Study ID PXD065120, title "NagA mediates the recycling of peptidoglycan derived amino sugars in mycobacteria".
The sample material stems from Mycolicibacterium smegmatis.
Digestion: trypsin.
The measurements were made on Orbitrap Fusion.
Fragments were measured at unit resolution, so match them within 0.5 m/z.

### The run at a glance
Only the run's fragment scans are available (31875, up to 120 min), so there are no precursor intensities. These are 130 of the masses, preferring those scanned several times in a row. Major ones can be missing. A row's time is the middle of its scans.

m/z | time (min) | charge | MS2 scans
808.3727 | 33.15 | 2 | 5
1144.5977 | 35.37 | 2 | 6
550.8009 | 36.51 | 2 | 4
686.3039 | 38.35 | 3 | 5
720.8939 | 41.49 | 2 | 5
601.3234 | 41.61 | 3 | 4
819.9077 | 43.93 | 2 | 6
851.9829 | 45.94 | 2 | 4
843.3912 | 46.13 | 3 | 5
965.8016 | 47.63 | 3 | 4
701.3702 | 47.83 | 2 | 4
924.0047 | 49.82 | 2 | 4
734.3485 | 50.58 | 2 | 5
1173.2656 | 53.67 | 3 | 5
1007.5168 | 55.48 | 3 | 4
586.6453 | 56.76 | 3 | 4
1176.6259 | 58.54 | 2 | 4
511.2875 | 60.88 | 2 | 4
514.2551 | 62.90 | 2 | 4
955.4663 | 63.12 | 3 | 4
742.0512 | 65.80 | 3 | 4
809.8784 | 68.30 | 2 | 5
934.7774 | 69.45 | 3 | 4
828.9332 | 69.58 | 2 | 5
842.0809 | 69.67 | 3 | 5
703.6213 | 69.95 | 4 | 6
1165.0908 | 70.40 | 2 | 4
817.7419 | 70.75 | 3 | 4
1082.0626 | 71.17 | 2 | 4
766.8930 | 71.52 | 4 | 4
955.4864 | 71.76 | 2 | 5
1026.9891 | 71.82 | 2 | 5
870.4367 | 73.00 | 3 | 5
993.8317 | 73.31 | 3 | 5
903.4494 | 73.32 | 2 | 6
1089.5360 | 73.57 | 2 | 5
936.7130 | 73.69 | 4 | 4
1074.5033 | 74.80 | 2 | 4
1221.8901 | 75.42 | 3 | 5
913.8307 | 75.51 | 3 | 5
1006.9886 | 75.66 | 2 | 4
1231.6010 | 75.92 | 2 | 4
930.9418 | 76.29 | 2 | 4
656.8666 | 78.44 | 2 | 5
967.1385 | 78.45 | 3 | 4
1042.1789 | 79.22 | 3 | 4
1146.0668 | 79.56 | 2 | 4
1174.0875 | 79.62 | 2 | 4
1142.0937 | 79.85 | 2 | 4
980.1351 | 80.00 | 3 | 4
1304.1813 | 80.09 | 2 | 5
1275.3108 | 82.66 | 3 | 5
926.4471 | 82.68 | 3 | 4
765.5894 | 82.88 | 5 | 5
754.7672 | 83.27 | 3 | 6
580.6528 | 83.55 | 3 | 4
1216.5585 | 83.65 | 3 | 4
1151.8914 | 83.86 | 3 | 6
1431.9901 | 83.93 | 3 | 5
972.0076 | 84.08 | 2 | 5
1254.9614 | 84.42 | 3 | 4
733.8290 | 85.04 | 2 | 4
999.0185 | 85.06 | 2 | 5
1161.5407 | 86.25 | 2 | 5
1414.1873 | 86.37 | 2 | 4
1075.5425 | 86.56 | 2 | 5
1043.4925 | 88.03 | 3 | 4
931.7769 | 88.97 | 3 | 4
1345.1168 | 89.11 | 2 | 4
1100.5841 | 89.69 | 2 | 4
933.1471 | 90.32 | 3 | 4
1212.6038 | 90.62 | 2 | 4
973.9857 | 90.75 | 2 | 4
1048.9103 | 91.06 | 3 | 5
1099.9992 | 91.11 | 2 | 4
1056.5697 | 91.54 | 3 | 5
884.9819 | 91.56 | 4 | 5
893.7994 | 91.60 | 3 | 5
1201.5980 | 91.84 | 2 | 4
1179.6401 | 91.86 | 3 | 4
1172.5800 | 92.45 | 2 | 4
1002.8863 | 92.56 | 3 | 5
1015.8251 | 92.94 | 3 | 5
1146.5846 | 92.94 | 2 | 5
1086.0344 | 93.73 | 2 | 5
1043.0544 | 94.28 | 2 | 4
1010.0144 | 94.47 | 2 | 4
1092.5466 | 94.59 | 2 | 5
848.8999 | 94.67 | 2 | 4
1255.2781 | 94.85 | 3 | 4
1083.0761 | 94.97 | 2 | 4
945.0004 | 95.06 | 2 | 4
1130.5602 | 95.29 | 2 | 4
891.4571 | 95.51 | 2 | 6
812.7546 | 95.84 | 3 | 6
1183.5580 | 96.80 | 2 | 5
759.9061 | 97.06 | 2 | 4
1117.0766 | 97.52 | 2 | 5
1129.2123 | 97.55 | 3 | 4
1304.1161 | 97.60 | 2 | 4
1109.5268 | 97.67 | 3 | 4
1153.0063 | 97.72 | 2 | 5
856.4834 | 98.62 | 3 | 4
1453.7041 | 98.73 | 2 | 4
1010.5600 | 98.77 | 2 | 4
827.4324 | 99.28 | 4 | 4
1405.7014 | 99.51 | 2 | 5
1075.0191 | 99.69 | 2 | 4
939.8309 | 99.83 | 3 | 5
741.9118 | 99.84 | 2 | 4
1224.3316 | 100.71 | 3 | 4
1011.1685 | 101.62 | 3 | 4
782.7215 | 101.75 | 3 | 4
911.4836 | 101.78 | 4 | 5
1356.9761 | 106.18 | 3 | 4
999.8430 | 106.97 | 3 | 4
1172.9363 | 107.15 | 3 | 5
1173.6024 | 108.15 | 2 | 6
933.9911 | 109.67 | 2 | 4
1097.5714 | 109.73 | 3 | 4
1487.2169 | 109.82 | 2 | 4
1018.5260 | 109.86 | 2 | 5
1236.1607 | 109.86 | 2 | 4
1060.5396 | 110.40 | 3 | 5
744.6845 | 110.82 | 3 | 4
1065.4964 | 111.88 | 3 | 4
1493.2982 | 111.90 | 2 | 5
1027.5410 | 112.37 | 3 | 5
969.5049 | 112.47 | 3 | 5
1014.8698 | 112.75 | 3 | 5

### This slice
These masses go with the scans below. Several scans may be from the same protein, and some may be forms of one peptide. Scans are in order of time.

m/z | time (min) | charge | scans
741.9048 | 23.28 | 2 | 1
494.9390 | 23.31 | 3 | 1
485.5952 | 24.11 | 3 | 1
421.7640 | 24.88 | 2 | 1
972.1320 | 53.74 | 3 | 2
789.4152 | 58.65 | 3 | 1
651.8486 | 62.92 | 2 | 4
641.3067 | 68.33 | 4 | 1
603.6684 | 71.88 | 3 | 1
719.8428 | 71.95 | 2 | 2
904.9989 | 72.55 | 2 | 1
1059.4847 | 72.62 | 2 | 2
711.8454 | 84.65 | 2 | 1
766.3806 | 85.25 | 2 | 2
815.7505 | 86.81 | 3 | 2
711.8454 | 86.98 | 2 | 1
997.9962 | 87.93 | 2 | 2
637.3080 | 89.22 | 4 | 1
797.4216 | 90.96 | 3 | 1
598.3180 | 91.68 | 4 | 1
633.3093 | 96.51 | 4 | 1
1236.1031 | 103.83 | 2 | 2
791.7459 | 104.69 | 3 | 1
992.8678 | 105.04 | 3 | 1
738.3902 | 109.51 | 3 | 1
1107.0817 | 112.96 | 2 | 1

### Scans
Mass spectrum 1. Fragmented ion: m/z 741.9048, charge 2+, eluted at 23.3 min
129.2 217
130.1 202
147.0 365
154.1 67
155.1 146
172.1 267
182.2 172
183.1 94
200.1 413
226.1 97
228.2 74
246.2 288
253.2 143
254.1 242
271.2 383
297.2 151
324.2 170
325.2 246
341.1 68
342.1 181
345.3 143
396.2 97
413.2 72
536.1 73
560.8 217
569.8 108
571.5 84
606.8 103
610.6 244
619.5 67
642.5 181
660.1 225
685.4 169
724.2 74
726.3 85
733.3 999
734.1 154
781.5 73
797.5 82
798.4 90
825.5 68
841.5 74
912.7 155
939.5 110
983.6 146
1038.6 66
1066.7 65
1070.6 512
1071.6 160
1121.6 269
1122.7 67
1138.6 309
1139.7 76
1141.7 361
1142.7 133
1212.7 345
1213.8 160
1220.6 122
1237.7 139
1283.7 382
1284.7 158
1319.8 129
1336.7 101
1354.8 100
Suggested sequence: QAAAASAARPQDVVK
Confidence in the match: confident, 99%
Fragment annotation: 147.0 y1, 246.2 y2, 345.3 y3, 685.4 y6, 841.5 y7, 912.7 y8, 983.6 y9, 1070.6 y10, 536.1 y10^2, 1141.7 y11, 1212.7 y12, 606.8 y12^2, 1283.7 y13, 1354.8 y14, 200.1 b2, 271.2 b3, 342.1 b4, 413.2 b5, 798.4 b9, 1138.6 b12, 1237.7 b13, 619.5 b13^2, 1336.7 b14, 129.2 y1-H2O, 228.2 y2-H2O, 182.2 b2-H2O, 253.2 b3-H2O, 254.1 b3-NH3, 324.2 b4-H2O, 325.2 b4-NH3, 396.2 b5-NH3, 781.5 b9-NH3, 1121.6 b12-NH3, 1220.6 b13-NH3, 1319.8 b14-NH3, 172.1 a2, 642.5 b8 or y13^2, 733.3 precursor-H2O^2, 1071.6 y10 isotope, 1122.7 b12-NH3 isotope, 1139.7 b12 isotope, 1142.7 y11 isotope, 1213.8 y12 isotope, 1284.7 y13 isotope

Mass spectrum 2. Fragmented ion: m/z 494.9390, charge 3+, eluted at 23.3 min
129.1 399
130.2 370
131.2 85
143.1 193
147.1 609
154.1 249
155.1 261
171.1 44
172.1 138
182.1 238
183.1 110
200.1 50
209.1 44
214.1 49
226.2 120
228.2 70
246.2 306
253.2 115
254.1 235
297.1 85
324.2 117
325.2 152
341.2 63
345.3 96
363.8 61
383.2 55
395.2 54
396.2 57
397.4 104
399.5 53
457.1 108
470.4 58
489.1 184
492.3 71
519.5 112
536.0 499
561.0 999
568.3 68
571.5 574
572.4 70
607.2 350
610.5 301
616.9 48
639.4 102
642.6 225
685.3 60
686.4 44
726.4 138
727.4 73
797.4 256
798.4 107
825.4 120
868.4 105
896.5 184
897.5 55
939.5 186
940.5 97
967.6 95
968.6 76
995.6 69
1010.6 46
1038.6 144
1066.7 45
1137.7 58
Same neutral mass as scan 1, at another charge and at about the same time. The peaks in common include that scan's b2, y1, y2, y3, y6, y10^2 and y12^2.
Suggested sequence: QAAAASAARPQDVVK
Confidence in the match: confident, 99%
Fragment annotation: 147.1 y1, 246.2 y2, 345.3 y3, 685.3 y6, 457.1 y8^2, 492.3 y9^2, 536.0 y10^2, 607.2 y12^2, 200.1 b2, 129.1 y1-H2O, 228.2 y2-H2O, 182.1 b2-H2O, 253.2 b3-H2O, 254.1 b3-NH3, 324.2 b4-H2O, 325.2 b4-NH3, 395.2 b5-H2O, 561.0 b12-H2O^2, 610.5 b13-H2O^2, 571.5 y11^2 or b7, 642.6 y13^2 or b8, 489.1 precursor-H2O^3

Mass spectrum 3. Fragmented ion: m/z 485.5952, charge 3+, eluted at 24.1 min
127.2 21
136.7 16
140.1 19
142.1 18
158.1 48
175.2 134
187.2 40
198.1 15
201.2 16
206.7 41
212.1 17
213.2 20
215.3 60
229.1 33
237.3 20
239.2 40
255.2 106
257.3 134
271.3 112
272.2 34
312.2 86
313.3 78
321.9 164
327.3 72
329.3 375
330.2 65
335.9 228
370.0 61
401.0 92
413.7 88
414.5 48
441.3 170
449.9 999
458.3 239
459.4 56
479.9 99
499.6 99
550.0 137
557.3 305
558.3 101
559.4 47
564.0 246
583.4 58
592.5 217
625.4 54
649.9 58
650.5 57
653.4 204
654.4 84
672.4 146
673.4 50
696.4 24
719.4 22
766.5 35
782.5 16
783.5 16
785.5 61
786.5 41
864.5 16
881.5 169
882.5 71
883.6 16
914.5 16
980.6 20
Suggested sequence: VRREELDVEGPR
Confidence in the match: confident, 99%
Fragment annotation: 175.2 y1, 329.3 y3, 458.3 y4, 557.3 y5, 672.4 y6, 785.5 y7, 914.5 y8, 206.7 b3^2, 271.3 b4^2, 335.9 b5^2, 783.5 b6, 449.9 b7^2, 499.6 b8^2, 564.0 b9^2, 592.5 b10^2, 158.1 y1-NH3, 255.2 y2-NH3, 312.2 y3-NH3, 239.2 b2-NH3, 653.4 b5-NH3, 766.5 b6-NH3, 881.5 b7-NH3, 980.6 b8-NH3, 583.4 b10-H2O^2, 479.9 precursor-H2O^3, 459.4 y4 isotope, 558.3 y5 isotope, 654.4 b5-NH3 isotope, 673.4 y6 isotope, 882.5 b7-NH3 isotope

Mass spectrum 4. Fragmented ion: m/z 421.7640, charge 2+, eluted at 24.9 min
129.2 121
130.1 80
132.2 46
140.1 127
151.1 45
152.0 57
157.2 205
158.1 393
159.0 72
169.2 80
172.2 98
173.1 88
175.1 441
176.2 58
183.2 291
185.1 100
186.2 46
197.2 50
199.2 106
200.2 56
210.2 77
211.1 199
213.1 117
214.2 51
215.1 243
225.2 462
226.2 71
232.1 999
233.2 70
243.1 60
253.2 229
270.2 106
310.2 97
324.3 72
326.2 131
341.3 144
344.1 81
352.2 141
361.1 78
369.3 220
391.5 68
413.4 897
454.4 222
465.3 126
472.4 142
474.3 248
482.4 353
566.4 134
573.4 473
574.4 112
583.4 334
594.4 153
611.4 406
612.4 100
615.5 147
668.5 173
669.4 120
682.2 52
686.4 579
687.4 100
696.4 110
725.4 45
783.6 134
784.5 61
Suggested sequence: RLVLEGR
Confidence in the match: confident, 99%
Fragment annotation: 175.1 y1, 232.1 y2, 361.1 y3, 474.3 y4, 573.4 y5, 686.4 y6, 270.2 b2, 369.3 b3, 482.4 b4, 611.4 b5, 668.5 b6, 157.2 y1-H2O, 158.1 y1-NH3, 215.1 y2-NH3, 253.2 b2-NH3, 352.2 b3-NH3, 465.3 b4-NH3, 594.4 b5-NH3, 129.2 a1, 341.3 a3, 454.4 a4, 574.4 y5 isotope, 612.4 b5 isotope, 687.4 y6 isotope

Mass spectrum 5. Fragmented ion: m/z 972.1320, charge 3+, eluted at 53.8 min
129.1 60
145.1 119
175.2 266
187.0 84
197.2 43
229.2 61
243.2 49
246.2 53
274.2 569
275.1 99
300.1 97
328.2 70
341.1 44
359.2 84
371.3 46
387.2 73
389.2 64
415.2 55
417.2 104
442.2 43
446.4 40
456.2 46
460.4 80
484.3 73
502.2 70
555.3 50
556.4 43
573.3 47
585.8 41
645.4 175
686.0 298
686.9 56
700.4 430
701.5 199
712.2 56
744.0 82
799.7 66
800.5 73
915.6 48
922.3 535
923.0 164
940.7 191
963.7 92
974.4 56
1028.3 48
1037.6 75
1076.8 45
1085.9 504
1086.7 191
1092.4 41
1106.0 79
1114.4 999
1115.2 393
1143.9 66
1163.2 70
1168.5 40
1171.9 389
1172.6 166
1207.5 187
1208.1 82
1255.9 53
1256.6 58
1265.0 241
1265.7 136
Suggested sequence: SGEIDADGPETPFIDAEAQRDPTAAGKR
Confidence in the match: confident, 99%
Fragment annotation: 175.2 y1, 700.4 y7, 922.3 y17^2, 1085.9 y20^2, 1114.4 y21^2, 1171.9 y22^2, 1265.0 y24^2, 145.1 b2, 274.2 b3, 387.2 b4, 573.3 b6, 555.3 b6-H2O, 246.2 a3, 359.2 a4, 686.0 y13^2 or y19-H2O^3, 963.7 b19-H2O^2 or y18-H2O^2, 1207.5 y23^2 or b23^2, 701.5 y7 isotope

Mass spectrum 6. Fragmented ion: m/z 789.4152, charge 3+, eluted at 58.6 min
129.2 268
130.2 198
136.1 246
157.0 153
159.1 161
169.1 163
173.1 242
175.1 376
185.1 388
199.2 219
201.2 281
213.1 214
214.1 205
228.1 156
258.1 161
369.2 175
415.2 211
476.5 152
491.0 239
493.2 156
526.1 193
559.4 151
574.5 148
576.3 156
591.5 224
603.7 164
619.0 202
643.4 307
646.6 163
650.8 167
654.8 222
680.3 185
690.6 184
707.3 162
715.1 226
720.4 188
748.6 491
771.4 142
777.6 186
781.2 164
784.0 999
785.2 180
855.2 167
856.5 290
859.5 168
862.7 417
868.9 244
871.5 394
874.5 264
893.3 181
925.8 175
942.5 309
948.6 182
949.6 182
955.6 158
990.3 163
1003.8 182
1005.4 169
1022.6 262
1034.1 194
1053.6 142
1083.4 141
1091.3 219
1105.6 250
Suggested sequence: REELDVEGPRTEVPELVGVSR
Confidence in the match: confident, 99%
Fragment annotation: 175.1 y1, 856.5 y8, 955.6 y9, 748.6 y14^2, 862.7 y16^2, 1105.6 y20^2, 415.2 b3, 643.4 b5, 871.5 b7, 591.5 b10^2, 868.9 b15^2, 925.8 b16^2, 1003.8 b18^2, 129.2 a1, 258.1 a2

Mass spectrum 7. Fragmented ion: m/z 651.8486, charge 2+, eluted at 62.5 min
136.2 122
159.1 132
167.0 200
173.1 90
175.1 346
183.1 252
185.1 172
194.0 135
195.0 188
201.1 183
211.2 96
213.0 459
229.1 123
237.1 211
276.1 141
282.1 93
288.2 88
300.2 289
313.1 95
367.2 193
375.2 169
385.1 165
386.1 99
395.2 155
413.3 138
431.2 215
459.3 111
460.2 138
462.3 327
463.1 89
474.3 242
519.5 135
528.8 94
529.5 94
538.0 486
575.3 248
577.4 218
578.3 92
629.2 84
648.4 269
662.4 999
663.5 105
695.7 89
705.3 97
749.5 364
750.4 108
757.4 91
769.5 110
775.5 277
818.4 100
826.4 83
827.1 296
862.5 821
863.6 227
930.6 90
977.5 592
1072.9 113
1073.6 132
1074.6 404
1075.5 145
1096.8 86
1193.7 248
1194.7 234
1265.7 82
Suggested sequence: LDPDSLSTVVTR
Confidence in the match: confident, 99%
Fragment annotation: 175.1 y1, 276.1 y2, 375.2 y3, 474.3 y4, 575.3 y5, 662.4 y6, 775.5 y7, 862.5 y8, 977.5 y9, 1074.6 y10, 538.0 y10^2, 229.1 b2, 757.4 y7-H2O, 201.1 a2, 413.3 a4, 663.5 y6 isotope, 863.6 y8 isotope, 1075.5 y10 isotope

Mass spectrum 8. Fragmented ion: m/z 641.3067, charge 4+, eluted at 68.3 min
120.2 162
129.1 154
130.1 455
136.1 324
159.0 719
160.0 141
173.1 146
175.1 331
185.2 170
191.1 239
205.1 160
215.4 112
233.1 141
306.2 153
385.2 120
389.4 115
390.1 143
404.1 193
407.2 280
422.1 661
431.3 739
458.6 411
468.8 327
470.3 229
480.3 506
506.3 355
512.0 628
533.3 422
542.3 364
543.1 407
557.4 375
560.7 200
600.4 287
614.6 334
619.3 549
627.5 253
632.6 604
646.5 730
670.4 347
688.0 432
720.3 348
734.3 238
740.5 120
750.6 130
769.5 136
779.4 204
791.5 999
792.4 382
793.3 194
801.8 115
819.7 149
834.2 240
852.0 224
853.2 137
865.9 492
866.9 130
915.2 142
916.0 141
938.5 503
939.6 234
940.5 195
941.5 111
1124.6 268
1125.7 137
Suggested sequence: RAETVLHEM[Oxidation]AHM[Oxidation]WFGDLVTMR
Confidence in the match: confident, 99%
Fragment annotation: 175.1 y1, 306.2 y2, 407.2 y3, 506.3 y4, 619.3 y5, 734.3 y6, 791.5 y7, 938.5 y8, 1124.6 y9, 740.5 y12^2, 543.1 y13^3, 557.4 b5, 670.4 b6, 468.8 b8^2, 646.5 b11^2, 431.3 b11^3, 720.3 b12^2, 480.3 b12^3, 915.2 b15^2, 390.1 y3-NH3, 627.5 y10-H2O^2, 129.1 a1, 542.3 b9^2 or b13^3, 779.4 y19^3 or a7, 159.0 immonium W, 792.4 y7 isotope, 939.6 y8 isotope, 1125.7 y9 isotope

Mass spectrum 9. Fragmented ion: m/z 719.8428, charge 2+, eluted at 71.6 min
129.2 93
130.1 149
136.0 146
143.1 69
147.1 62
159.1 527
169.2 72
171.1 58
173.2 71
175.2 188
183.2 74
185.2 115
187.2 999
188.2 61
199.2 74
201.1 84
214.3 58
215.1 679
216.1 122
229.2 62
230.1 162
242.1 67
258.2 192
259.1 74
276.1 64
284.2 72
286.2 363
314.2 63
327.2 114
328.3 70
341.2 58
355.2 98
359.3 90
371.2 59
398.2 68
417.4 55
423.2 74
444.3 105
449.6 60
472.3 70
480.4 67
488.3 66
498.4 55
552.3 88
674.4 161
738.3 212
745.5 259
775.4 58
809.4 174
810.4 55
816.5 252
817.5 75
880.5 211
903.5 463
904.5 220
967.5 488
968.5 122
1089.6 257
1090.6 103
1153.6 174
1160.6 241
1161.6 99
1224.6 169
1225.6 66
Suggested sequence: TLAWSAAWEM[Oxidation]TR
Confidence in the match: confident, 99%
Fragment annotation: 175.2 y1, 276.1 y2, 423.2 y3, 552.3 y4, 738.3 y5, 809.4 y6, 880.5 y7, 967.5 y8, 1153.6 y9, 1224.6 y10, 215.1 b2, 286.2 b3, 472.3 b4, 187.2 a2, 444.3 a4, 258.2 a3 or y2-H2O, 159.1 immonium W, 810.4 y6 isotope, 968.5 y8 isotope, 1225.6 y10 isotope

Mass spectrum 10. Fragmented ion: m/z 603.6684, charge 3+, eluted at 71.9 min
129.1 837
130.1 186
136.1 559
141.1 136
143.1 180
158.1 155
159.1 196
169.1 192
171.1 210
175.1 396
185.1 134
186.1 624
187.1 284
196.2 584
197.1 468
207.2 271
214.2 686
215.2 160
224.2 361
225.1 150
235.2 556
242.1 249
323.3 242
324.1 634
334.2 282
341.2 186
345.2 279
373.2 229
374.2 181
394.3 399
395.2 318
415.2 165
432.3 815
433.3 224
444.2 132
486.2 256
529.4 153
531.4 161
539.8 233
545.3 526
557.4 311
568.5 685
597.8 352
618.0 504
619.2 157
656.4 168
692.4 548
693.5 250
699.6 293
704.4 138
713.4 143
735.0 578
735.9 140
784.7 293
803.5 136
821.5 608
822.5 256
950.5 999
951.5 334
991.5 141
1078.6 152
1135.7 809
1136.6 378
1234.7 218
Suggested sequence: QLVAYVGKEEFLSGLR
Confidence in the match: confident, 99%
Fragment annotation: 175.1 y1, 345.2 y3, 432.3 y4, 545.3 y5, 692.4 y6, 821.5 y7, 950.5 y8, 1078.6 y9, 539.8 y9^2, 1135.7 y10, 568.5 y10^2, 1234.7 y11, 618.0 y11^2, 699.6 y12^2, 735.0 y13^2, 784.7 y14^2, 242.1 b2, 341.2 b3, 171.1 b3^2, 158.1 y1-NH3, 415.2 y4-NH3, 803.5 y7-H2O, 224.2 b2-H2O, 323.3 b3-H2O, 394.3 b4-H2O, 557.4 b5-H2O, 656.4 b6-H2O, 713.4 b7-H2O, 214.2 a2, 597.8 precursor-H2O^3, 136.1 immonium Y, 433.3 y4 isotope, 693.5 y6 isotope, 822.5 y7 isotope, 951.5 y8 isotope, 1136.6 y10 isotope

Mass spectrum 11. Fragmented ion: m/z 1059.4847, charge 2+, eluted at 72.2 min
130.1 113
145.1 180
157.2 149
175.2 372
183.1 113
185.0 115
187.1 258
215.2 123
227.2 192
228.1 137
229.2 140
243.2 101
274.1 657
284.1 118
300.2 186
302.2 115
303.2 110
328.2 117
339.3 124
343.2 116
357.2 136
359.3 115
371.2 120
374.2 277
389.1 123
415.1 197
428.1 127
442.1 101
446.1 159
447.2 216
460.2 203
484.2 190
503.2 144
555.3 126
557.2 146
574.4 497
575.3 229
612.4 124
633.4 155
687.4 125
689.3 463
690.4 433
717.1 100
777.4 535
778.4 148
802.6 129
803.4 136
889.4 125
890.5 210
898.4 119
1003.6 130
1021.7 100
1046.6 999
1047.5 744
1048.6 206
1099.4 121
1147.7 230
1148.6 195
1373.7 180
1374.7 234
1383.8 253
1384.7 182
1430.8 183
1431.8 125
Compared with scan 5, this peptide measures about 796.42 Da lighter. Shared peaks include scan 5's b2, b3 and y1. Shifted by that mass, divided by the ion's charge: scan 5's y20^2 to 687.4 (y12^2 here).
Suggested sequence: SGEIDADGPETPFIDAEAQR
Confidence in the match: confident, 98%
Fragment annotation: 175.2 y1, 303.2 y2, 374.2 y3, 503.2 y4, 574.4 y5, 689.3 y6, 1046.6 y9, 1147.7 y10, 1373.7 y12, 687.4 y12^2, 1430.8 y13, 145.1 b2, 274.1 b3, 157.2 y1-H2O, 484.2 b5-H2O, 555.3 b6-H2O, 359.3 a4, 575.3 y5 isotope, 1047.5 y9 isotope, 1148.6 y10 isotope, 1431.8 y13 isotope

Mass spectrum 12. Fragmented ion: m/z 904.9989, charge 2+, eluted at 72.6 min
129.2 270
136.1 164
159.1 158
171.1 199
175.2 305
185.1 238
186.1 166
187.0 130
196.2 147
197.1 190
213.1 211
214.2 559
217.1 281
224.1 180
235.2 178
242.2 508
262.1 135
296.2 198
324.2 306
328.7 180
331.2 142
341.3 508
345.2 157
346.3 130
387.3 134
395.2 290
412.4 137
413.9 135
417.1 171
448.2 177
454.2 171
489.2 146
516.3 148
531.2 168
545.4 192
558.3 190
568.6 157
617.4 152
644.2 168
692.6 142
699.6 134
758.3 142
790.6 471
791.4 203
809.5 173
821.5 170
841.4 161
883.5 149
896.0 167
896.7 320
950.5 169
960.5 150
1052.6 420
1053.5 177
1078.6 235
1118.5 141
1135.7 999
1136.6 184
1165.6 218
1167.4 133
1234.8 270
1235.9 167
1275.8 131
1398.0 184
Same neutral mass as scan 10, at another charge. Shared peaks include that scan's y6, y7, y8, y9, y10, y10^2, y11 and y12^2.
Suggested sequence: QLVAYVGKEEFLSGLR
Confidence in the match: confident, 99%
Fragment annotation: 175.2 y1, 345.2 y3, 545.4 y5, 692.6 y6, 821.5 y7, 950.5 y8, 1078.6 y9, 1135.7 y10, 568.6 y10^2, 1234.8 y11, 699.6 y12^2, 242.2 b2, 341.3 b3, 412.4 b4, 224.1 b2-H2O, 324.2 b3-NH3, 395.2 b4-NH3, 558.3 b5-NH3, 214.2 a2, 841.4 b8-H2O or y15^2, 896.0 precursor-H2O^2, 136.1 immonium Y, 1136.6 y10 isotope, 1235.9 y11 isotope

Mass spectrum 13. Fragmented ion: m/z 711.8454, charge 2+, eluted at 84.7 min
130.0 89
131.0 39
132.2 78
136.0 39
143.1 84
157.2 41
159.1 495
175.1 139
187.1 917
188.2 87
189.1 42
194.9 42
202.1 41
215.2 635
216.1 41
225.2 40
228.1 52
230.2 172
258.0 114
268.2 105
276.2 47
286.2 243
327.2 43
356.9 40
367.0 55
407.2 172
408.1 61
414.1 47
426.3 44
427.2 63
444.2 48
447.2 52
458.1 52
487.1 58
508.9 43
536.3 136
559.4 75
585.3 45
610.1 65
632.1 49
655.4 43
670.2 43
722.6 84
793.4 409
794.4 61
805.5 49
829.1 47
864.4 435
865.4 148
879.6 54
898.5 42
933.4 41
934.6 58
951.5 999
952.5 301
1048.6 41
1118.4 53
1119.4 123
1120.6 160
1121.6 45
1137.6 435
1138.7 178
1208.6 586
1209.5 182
Compared with scan 9, this peptide measures about 15.99 Da lighter. Recurring here: that scan's b2, b3, y1 and y2. Moved by the same mass: that scan's y3 to 407.2, y4 to 536.3, y6 to 793.4, y7 to 864.4, y8 to 951.5.
Suggested sequence: TLAWSAAWEMTR
Confidence in the match: confident, 99%
Fragment annotation: 175.1 y1, 276.2 y2, 407.2 y3, 536.3 y4, 793.4 y6, 864.4 y7, 951.5 y8, 1137.6 y9, 1208.6 y10, 215.2 b2, 286.2 b3, 559.4 b5, 157.2 y1-H2O, 933.4 y8-H2O, 1119.4 y9-H2O, 1120.6 y9-NH3, 268.2 b3-H2O, 187.1 a2, 159.1 immonium W, 408.1 y3 isotope, 794.4 y6 isotope, 865.4 y7 isotope, 952.5 y8 isotope, 1121.6 y9-NH3 isotope, 1138.7 y9 isotope, 1209.5 y10 isotope

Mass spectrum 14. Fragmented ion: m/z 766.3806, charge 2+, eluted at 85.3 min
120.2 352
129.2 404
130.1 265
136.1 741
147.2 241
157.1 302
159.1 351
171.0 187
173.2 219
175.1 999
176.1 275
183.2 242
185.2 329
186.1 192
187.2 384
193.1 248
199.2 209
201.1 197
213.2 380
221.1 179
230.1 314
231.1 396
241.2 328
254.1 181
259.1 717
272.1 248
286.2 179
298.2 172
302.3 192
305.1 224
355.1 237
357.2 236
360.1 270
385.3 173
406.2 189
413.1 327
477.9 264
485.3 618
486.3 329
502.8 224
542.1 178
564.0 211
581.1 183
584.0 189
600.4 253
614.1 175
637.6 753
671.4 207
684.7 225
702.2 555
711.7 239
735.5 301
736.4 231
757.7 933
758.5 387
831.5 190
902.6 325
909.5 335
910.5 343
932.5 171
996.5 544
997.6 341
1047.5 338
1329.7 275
Suggested sequence: EEFLSGLRDYFR
Confidence in the match: confident, 99%
Fragment annotation: 175.1 y1, 485.3 y3, 600.4 y4, 564.0 y9^2, 637.6 y10^2, 702.2 y11^2, 259.1 b2, 406.2 b3, 932.5 b8, 1047.5 b9, 157.1 y1-H2O, 305.1 y2-NH3, 241.2 b2-H2O, 231.1 a2, 1329.7 a11, 757.7 precursor-H2O^2, 120.2 immonium F, 136.1 immonium Y

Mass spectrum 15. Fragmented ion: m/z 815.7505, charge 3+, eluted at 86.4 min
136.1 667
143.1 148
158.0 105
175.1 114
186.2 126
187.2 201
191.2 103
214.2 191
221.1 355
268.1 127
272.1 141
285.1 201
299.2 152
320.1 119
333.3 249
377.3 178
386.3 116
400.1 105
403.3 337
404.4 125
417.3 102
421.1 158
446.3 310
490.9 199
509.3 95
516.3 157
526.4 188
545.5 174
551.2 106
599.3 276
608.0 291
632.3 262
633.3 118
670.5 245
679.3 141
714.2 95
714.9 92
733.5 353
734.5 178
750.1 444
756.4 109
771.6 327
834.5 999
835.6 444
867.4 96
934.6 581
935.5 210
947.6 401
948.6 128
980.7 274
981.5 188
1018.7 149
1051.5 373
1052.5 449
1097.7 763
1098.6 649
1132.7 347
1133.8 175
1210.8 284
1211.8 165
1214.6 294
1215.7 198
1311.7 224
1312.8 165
Suggested sequence: AAEAGSDHQLAYVNALTTSVLSAR
Confidence in the match: confident, 99%
Fragment annotation: 175.1 y1, 333.3 y3, 446.3 y4, 545.5 y5, 733.5 y7, 834.5 y8, 947.6 y9, 1018.7 y10, 1132.7 y11, 1052.5 y20^2, 143.1 b2, 272.1 b3, 867.4 b9, 490.9 b10^2, 1051.5 b11, 526.4 b11^2, 1214.6 b12, 608.0 b12^2, 750.1 b15^2, 136.1 immonium Y, 734.5 y7 isotope, 835.6 y8 isotope, 948.6 y9 isotope, 1133.8 y11 isotope, 1215.7 b12 isotope

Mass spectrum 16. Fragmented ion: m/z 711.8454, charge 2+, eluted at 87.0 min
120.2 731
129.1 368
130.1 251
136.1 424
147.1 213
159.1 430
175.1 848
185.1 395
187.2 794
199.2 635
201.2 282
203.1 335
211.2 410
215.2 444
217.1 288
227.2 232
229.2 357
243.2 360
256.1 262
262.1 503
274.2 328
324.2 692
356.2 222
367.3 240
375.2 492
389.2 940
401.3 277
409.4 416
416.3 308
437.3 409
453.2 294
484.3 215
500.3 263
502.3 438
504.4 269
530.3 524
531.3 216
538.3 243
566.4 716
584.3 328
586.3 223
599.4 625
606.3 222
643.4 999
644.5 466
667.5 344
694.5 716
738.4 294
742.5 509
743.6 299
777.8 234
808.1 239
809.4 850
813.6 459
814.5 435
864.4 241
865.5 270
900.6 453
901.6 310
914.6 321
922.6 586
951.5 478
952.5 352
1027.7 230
Same precursor as scan 13, but 2 min later. Shared peaks include scan 13's b2, y1, y7 and y8.
Suggested sequence: TLAWSAAWEMTR
Confidence in the match: probable, 90%
Fragment annotation: 175.1 y1, 864.4 y7, 951.5 y8, 215.2 b2, 187.2 a2, 159.1 immonium W, 952.5 y8 isotope

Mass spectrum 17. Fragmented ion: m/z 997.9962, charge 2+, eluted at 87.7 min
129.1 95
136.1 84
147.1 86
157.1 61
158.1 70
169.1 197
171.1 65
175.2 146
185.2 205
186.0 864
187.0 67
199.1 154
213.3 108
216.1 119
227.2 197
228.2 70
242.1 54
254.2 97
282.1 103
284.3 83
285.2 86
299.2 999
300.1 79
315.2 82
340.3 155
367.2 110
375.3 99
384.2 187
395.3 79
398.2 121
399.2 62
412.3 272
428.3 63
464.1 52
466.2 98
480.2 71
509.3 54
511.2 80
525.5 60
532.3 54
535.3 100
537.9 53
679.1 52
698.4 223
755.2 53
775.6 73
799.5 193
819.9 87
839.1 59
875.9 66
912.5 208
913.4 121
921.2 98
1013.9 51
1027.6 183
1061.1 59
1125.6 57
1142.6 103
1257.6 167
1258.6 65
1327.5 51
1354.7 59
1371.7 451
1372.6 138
Suggested sequence: GQLILVNDDDLTYC[Carbamidomethyl]SLR
Confidence in the match: confident, 99%
Fragment annotation: 175.2 y1, 375.3 y3, 535.3 y4, 698.4 y5, 799.5 y6, 912.5 y7, 1027.6 y8, 1142.6 y9, 1257.6 y10, 1371.7 y11, 186.0 b2, 299.2 b3, 412.3 b4, 525.5 b5, 157.1 y1-H2O, 1125.6 y9-NH3, 1354.7 y11-NH3, 169.1 b2-NH3, 282.1 b3-NH3, 395.3 b4-NH3, 384.2 a4, 136.1 immonium Y, 913.4 y7 isotope, 1258.6 y10 isotope, 1372.6 y11 isotope

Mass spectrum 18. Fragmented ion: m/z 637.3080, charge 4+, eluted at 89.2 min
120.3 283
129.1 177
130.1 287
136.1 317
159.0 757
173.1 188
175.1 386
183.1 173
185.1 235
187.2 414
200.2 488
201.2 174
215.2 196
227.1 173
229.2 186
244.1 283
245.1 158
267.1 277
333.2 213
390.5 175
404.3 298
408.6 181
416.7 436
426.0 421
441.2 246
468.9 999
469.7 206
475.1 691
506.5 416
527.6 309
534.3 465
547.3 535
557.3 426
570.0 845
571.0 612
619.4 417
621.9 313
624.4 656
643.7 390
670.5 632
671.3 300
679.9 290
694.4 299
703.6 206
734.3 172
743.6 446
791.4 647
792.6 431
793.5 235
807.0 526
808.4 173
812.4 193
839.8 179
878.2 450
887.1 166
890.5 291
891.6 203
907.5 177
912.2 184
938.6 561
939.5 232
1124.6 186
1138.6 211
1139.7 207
Relative to scan 8, this peptide measures about 15.99 Da lighter. Shared peaks include that scan's b8^2, y1, y4, y5, y6, y7, y8 and y9. Shifted by that mass, divided by the ion's charge: that scan's b11^3 to 426.0, b12^3 to 475.1.
Suggested sequence: RAETVLHEMAHM[Oxidation]WFGDLVTMR
Confidence in the match: probable, 95%
Fragment annotation: 175.1 y1, 506.5 y4, 619.4 y5, 734.3 y6, 791.4 y7, 938.6 y8, 1124.6 y9, 557.3 b5, 670.5 b6, 404.3 b7^2, 468.9 b8^2, 534.3 b9^2, 1138.6 b10, 570.0 b10^2, 426.0 b11^3, 475.1 b12^3, 878.2 b14^2, 643.7 b16^3, 441.2 b4-NH3, 129.1 a1, 200.2 a2, 120.3 immonium F, 159.0 immonium W, 671.3 b6 isotope, 939.5 y8 isotope

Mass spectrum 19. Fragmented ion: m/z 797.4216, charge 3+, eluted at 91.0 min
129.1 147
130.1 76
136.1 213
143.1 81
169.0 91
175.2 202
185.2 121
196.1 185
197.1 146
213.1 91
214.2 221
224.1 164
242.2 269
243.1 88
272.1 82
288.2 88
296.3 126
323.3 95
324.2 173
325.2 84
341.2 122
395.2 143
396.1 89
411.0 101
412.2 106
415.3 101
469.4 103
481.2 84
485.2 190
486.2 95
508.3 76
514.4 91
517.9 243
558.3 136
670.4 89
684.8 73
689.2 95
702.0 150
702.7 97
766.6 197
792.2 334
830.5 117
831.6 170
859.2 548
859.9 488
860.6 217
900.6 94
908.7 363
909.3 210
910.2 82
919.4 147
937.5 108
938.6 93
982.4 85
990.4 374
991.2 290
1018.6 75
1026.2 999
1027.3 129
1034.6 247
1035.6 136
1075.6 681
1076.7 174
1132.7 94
Compared with scan 10, the neutral mass is about 581.26 Da heavier. The peaks in common include that scan's b2, b3 and y1. Shifted by that mass, divided by the ion's charge: scan 10's y9^2 to 830.5 (y13^2 here), y10^2 to 859.2 (y14^2 here), y11^2 to 908.7 (y15^2 here), y12^2 to 990.4 (y16^2 here).
Suggested sequence: QLVAYVGKEEFLSGLRDYFR
Confidence in the match: confident, 99%
Fragment annotation: 175.2 y1, 485.2 y3, 702.0 y11^2, 766.6 y12^2, 830.5 y13^2, 859.2 y14^2, 908.7 y15^2, 990.4 y16^2, 242.2 b2, 341.2 b3, 412.2 b4, 323.3 b3-H2O, 324.2 b3-NH3, 395.2 b4-NH3, 558.3 b5-NH3, 214.2 a2, 831.6 a8, 136.1 immonium Y

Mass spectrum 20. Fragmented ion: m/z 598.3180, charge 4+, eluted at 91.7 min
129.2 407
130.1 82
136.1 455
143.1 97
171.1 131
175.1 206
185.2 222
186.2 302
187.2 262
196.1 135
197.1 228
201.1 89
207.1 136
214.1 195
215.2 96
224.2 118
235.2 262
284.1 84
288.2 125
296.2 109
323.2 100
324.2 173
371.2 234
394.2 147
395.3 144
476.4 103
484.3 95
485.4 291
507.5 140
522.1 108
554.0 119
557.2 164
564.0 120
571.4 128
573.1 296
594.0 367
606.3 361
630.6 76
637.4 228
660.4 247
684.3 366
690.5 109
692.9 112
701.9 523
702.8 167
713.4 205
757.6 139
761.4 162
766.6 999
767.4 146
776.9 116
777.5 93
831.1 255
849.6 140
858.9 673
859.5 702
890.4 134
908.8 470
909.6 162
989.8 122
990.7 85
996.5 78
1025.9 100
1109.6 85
The same neutral mass as scan 19, in a different charge state. Recurring here: that scan's y1, y3, y11^2, y12^2, y14^2 and y15^2.
Suggested sequence: QLVAYVGKEEFLSGLRDYFR
Confidence in the match: confident, 99%
Fragment annotation: 175.1 y1, 485.4 y3, 507.5 y8^2, 564.0 y9^2, 637.4 y10^2, 701.9 y11^2, 766.6 y12^2, 858.9 y14^2, 908.8 y15^2, 606.3 y15^3, 684.3 y17^3, 859.5 b8, 761.4 b14^2, 996.5 y8-NH3, 1109.6 y9-NH3, 224.2 b2-H2O, 323.2 b3-H2O, 324.2 b3-NH3, 394.2 b4-H2O, 713.4 b7-H2O, 630.6 b17-NH3^3, 214.1 a2, 1025.9 y17^2 or b18-H2O^2, 594.0 precursor-H2O^4, 136.1 immonium Y

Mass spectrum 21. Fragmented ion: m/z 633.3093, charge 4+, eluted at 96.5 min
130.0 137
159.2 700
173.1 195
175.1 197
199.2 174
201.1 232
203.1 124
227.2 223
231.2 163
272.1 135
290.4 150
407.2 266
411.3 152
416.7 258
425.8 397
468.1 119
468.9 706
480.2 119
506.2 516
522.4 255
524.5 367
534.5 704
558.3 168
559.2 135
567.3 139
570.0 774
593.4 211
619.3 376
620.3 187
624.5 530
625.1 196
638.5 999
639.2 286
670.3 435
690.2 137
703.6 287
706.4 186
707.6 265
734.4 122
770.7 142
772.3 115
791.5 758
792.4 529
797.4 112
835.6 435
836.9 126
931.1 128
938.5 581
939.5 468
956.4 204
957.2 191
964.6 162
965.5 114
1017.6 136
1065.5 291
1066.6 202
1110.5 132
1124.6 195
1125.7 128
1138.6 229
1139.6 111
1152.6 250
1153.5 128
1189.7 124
Relative to scan 18, this peptide measures about 15.99 Da lighter. Shared peaks include that scan's b11^3, y1, y4, y5, y6, y7, y8 and y9.
Suggested sequence: RAETVLHEMAHMWFGDLVTMR
Confidence in the match: confident, 99%
Fragment annotation: 175.1 y1, 407.2 y3, 506.2 y4, 619.3 y5, 734.4 y6, 791.5 y7, 938.5 y8, 1124.6 y9, 931.1 y15^2, 670.3 b6, 468.9 b8^2, 534.5 b9^2, 1138.6 b10, 570.0 b10^2, 638.5 b11^2, 425.8 b11^3, 797.4 b13^2, 956.4 b16^2, 159.2 immonium W, 620.3 y5 isotope, 1125.7 y9 isotope, 1139.6 b10 isotope

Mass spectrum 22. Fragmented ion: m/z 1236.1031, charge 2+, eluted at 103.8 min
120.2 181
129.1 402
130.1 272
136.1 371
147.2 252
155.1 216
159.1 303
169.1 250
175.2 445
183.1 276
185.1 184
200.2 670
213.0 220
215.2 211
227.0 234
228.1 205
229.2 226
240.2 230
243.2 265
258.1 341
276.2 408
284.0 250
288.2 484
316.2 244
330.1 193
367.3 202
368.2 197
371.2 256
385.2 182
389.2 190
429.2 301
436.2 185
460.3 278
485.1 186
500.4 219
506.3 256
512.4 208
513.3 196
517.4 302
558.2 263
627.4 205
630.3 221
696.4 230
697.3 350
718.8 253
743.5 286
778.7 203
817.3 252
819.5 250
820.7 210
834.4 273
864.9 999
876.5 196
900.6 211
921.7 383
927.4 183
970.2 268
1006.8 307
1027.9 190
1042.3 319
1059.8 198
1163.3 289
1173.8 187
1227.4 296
Suggested sequence: DYFRDHAFANATFGDLLGALEK
Confidence in the match: confident, 99%
Fragment annotation: 147.2 y1, 276.2 y2, 389.2 y3, 460.3 y4, 517.4 y5, 630.3 y6, 743.5 y7, 819.5 y16^2, 697.3 b5, 834.4 b6, 864.9 b15^2, 921.7 b16^2, 1042.3 b19^2, 129.1 y1-H2O, 258.1 y2-H2O, 371.2 y3-H2O, 817.3 b6-NH3, 1227.4 precursor-H2O^2, 120.2 immonium F, 136.1 immonium Y

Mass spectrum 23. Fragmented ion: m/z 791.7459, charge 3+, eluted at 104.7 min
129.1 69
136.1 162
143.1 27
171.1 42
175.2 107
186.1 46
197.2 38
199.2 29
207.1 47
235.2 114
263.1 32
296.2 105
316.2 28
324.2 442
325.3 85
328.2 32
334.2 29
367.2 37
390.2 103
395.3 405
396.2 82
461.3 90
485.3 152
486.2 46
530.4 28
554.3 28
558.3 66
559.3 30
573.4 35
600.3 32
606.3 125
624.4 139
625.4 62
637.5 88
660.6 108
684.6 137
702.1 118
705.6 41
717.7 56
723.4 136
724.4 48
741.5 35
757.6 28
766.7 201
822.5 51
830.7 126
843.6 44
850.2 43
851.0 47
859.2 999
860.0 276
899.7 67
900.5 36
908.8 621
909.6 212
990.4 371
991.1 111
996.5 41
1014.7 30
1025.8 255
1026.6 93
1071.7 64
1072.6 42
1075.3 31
Against scan 20, this peptide measures about 17.03 Da lighter. The peaks in common include that scan's y1, y3, y10^2, y11^2, y12^2, y14^2, y15^2 and y15^3.
Suggested sequence: [Gln->pyro-Glu]-QLVAYVGKEEFLSGLRDYFR
Confidence in the match: confident, 99%
Fragment annotation: 175.2 y1, 485.3 y3, 600.3 y4, 637.5 y10^2, 702.1 y11^2, 766.7 y12^2, 830.7 y13^2, 859.2 y14^2, 908.8 y15^2, 606.3 y15^3, 990.4 y16^2, 660.6 y16^3, 1025.8 y17^2, 1075.3 y18^2, 324.2 b3, 395.3 b4, 558.3 b5, 624.4 b11^2, 996.5 y8-NH3, 207.1 b2-H2O, 197.2 a2, 296.2 a3, 136.1 immonium Y, 396.2 b4 isotope, 486.2 y3 isotope, 559.3 b5 isotope

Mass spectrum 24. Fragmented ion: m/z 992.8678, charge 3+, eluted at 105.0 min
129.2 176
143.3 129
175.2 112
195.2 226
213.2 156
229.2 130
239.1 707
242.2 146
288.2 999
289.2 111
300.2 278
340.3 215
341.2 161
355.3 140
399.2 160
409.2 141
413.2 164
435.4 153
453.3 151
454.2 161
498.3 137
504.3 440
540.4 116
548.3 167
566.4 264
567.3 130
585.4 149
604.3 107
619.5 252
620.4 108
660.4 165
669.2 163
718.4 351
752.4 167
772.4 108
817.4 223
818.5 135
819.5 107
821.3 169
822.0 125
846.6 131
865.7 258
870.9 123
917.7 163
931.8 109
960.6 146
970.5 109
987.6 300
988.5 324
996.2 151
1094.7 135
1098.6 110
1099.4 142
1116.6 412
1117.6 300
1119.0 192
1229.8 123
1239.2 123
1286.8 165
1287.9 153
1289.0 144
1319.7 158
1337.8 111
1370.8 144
Suggested sequence: HTTLLADLLDKDPGSLGLEGLVVDTDLR
Confidence in the match: confident, 99%
Fragment annotation: 175.2 y1, 288.2 y2, 504.3 y4, 718.4 y6, 817.4 y7, 987.6 y9, 1116.6 y10, 1229.8 y11, 1286.8 y12, 772.4 y15^2, 821.3 y16^2, 239.1 b2, 340.3 b3, 453.3 b4, 566.4 b5, 752.4 b7, 1098.6 y10-H2O, 435.4 b4-H2O, 548.3 b5-H2O, 960.6 b9-H2O, 619.5 y5 or b6-H2O, 865.7 b17-H2O^2 or b8, 1319.7 b12-NH3 or y25^2, 567.3 b5 isotope, 818.5 y7 isotope, 1117.6 y10 isotope

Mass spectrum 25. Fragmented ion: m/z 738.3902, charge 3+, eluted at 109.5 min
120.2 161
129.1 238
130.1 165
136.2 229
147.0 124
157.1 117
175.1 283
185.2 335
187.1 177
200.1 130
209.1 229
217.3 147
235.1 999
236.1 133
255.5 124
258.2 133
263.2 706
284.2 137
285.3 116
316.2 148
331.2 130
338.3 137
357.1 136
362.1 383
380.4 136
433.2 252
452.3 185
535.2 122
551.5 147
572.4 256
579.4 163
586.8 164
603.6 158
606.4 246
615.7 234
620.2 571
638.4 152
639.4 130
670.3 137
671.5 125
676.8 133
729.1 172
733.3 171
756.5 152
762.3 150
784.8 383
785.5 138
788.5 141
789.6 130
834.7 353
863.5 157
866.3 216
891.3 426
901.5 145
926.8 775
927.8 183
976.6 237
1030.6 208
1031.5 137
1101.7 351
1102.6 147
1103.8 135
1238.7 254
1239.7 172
Suggested sequence: DFVALVSSGVHAETEVGVLQR
Confidence in the match: confident, 99%
Fragment annotation: 175.1 y1, 258.2 y4^2, 572.4 y5, 901.5 y8, 1030.6 y9, 1101.7 y10, 551.5 y10^2, 1238.7 y11, 620.2 y11^2, 784.8 y15^2, 834.7 y16^2, 891.3 y17^2, 926.8 y18^2, 263.2 b2, 362.1 b3, 433.2 b4, 157.1 y1-H2O, 235.1 a2, 1031.5 y9 isotope, 1102.6 y10 isotope, 1239.7 y11 isotope

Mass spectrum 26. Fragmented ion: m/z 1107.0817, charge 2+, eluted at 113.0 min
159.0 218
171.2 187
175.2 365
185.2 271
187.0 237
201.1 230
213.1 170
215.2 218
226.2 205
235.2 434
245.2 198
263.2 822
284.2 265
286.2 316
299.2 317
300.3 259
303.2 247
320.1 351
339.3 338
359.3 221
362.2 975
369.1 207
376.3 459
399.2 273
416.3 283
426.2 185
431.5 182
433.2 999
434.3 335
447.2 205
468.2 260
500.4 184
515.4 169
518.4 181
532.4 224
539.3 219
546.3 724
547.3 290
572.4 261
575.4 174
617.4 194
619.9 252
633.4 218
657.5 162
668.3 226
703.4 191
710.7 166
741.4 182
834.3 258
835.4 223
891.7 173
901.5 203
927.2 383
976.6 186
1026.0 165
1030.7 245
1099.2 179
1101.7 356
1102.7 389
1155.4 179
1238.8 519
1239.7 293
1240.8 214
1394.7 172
Same neutral mass as scan 25, in a different charge state, but 3 min later. The peaks in common include scan 25's b4, y1, y5, y8, y9, y10, y11 and y11^2.
Suggested sequence: DFVALVSSGVHAETEVGVLQR
Confidence in the match: confident, 99%
Fragment annotation: 175.2 y1, 303.2 y2, 416.3 y3, 515.4 y4, 572.4 y5, 901.5 y8, 1030.7 y9, 1101.7 y10, 1238.8 y11, 619.9 y11^2, 1394.7 y13, 741.4 y14^2, 263.2 b2, 362.2 b3, 433.2 b4, 546.3 b5, 286.2 y2-NH3, 399.2 y3-NH3, 235.2 a2, 617.4 a6, 434.3 b4 isotope, 547.3 b5 isotope, 1239.7 y11 isotope

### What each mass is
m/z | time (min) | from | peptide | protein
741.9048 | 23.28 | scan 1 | QAAAASAARPQDVVK | Aminopeptidase N (I7FI17)
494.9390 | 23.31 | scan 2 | QAAAASAARPQDVVK | Aminopeptidase N (I7FI17)
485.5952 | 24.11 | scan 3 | VRREELDVEGPR | Aminopeptidase N (I7FI17)
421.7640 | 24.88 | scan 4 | RLVLEGR | Aminopeptidase N (I7FI17)
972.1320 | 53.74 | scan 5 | SGEIDADGPETPFIDAEAQRDPTAAGKR | Aminopeptidase N (I7FI17)
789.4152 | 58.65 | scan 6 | REELDVEGPRTEVPELVGVSR | Aminopeptidase N (I7FI17)
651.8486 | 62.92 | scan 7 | LDPDSLSTVVTR | Aminopeptidase N (I7FI17)
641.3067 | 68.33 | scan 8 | RAETVLHEM[Oxidation]AHM[Oxidation]WFGDLVTMR | Aminopeptidase N (I7FI17)
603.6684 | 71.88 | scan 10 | QLVAYVGKEEFLSGLR | Aminopeptidase N (I7FI17)
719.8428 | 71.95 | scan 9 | TLAWSAAWEM[Oxidation]TR | Aminopeptidase N (I7FI17)
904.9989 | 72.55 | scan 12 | QLVAYVGKEEFLSGLR | Aminopeptidase N (I7FI17)
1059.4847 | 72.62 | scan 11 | SGEIDADGPETPFIDAEAQR | Aminopeptidase N (I7FI17)
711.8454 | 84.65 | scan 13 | TLAWSAAWEMTR | Aminopeptidase N (I7FI17)
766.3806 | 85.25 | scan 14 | EEFLSGLRDYFR | Aminopeptidase N (I7FI17)
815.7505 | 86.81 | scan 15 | AAEAGSDHQLAYVNALTTSVLSAR | Aminopeptidase N (I7FI17)
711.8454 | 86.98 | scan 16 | TLAWSAAWEMTR | Aminopeptidase N (I7FI17)
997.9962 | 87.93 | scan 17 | GQLILVNDDDLTYC[Carbamidomethyl]SLR | Aminopeptidase N (I7FI17)
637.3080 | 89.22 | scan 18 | RAETVLHEMAHM[Oxidation]WFGDLVTMR | Aminopeptidase N (I7FI17)
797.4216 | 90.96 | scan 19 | QLVAYVGKEEFLSGLRDYFR | Aminopeptidase N (I7FI17)
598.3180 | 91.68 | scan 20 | QLVAYVGKEEFLSGLRDYFR | Aminopeptidase N (I7FI17)
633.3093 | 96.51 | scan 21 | RAETVLHEMAHMWFGDLVTMR | Aminopeptidase N (I7FI17)
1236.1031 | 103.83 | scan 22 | DYFRDHAFANATFGDLLGALEK | Aminopeptidase N (I7FI17)
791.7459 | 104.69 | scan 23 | [Gln->pyro-Glu]-QLVAYVGKEEFLSGLRDYFR | Aminopeptidase N (I7FI17)
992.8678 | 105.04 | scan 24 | HTTLLADLLDKDPGSLGLEGLVVDTDLR | Aminopeptidase N (I7FI17)
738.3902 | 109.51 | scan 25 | DFVALVSSGVHAETEVGVLQR | Aminopeptidase N (I7FI17)
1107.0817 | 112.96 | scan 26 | DFVALVSSGVHAETEVGVLQR | Aminopeptidase N (I7FI17)

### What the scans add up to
- Scans 1, 2, 3, 4, 5, 6, 7, 8, 9, 10, 11, 12, 13, 14, 15, 16, 17, 18, 19, 20, 21, 22, 23, 24, 25 and 26: 17 peptides of Aminopeptidase N (MSMEI_4573, I7FI17). These scans cover residues 297-317, 398-435, 506-557, 568-579, 587-607, 643-694, 704-746 and 839-845 of its 860 residues.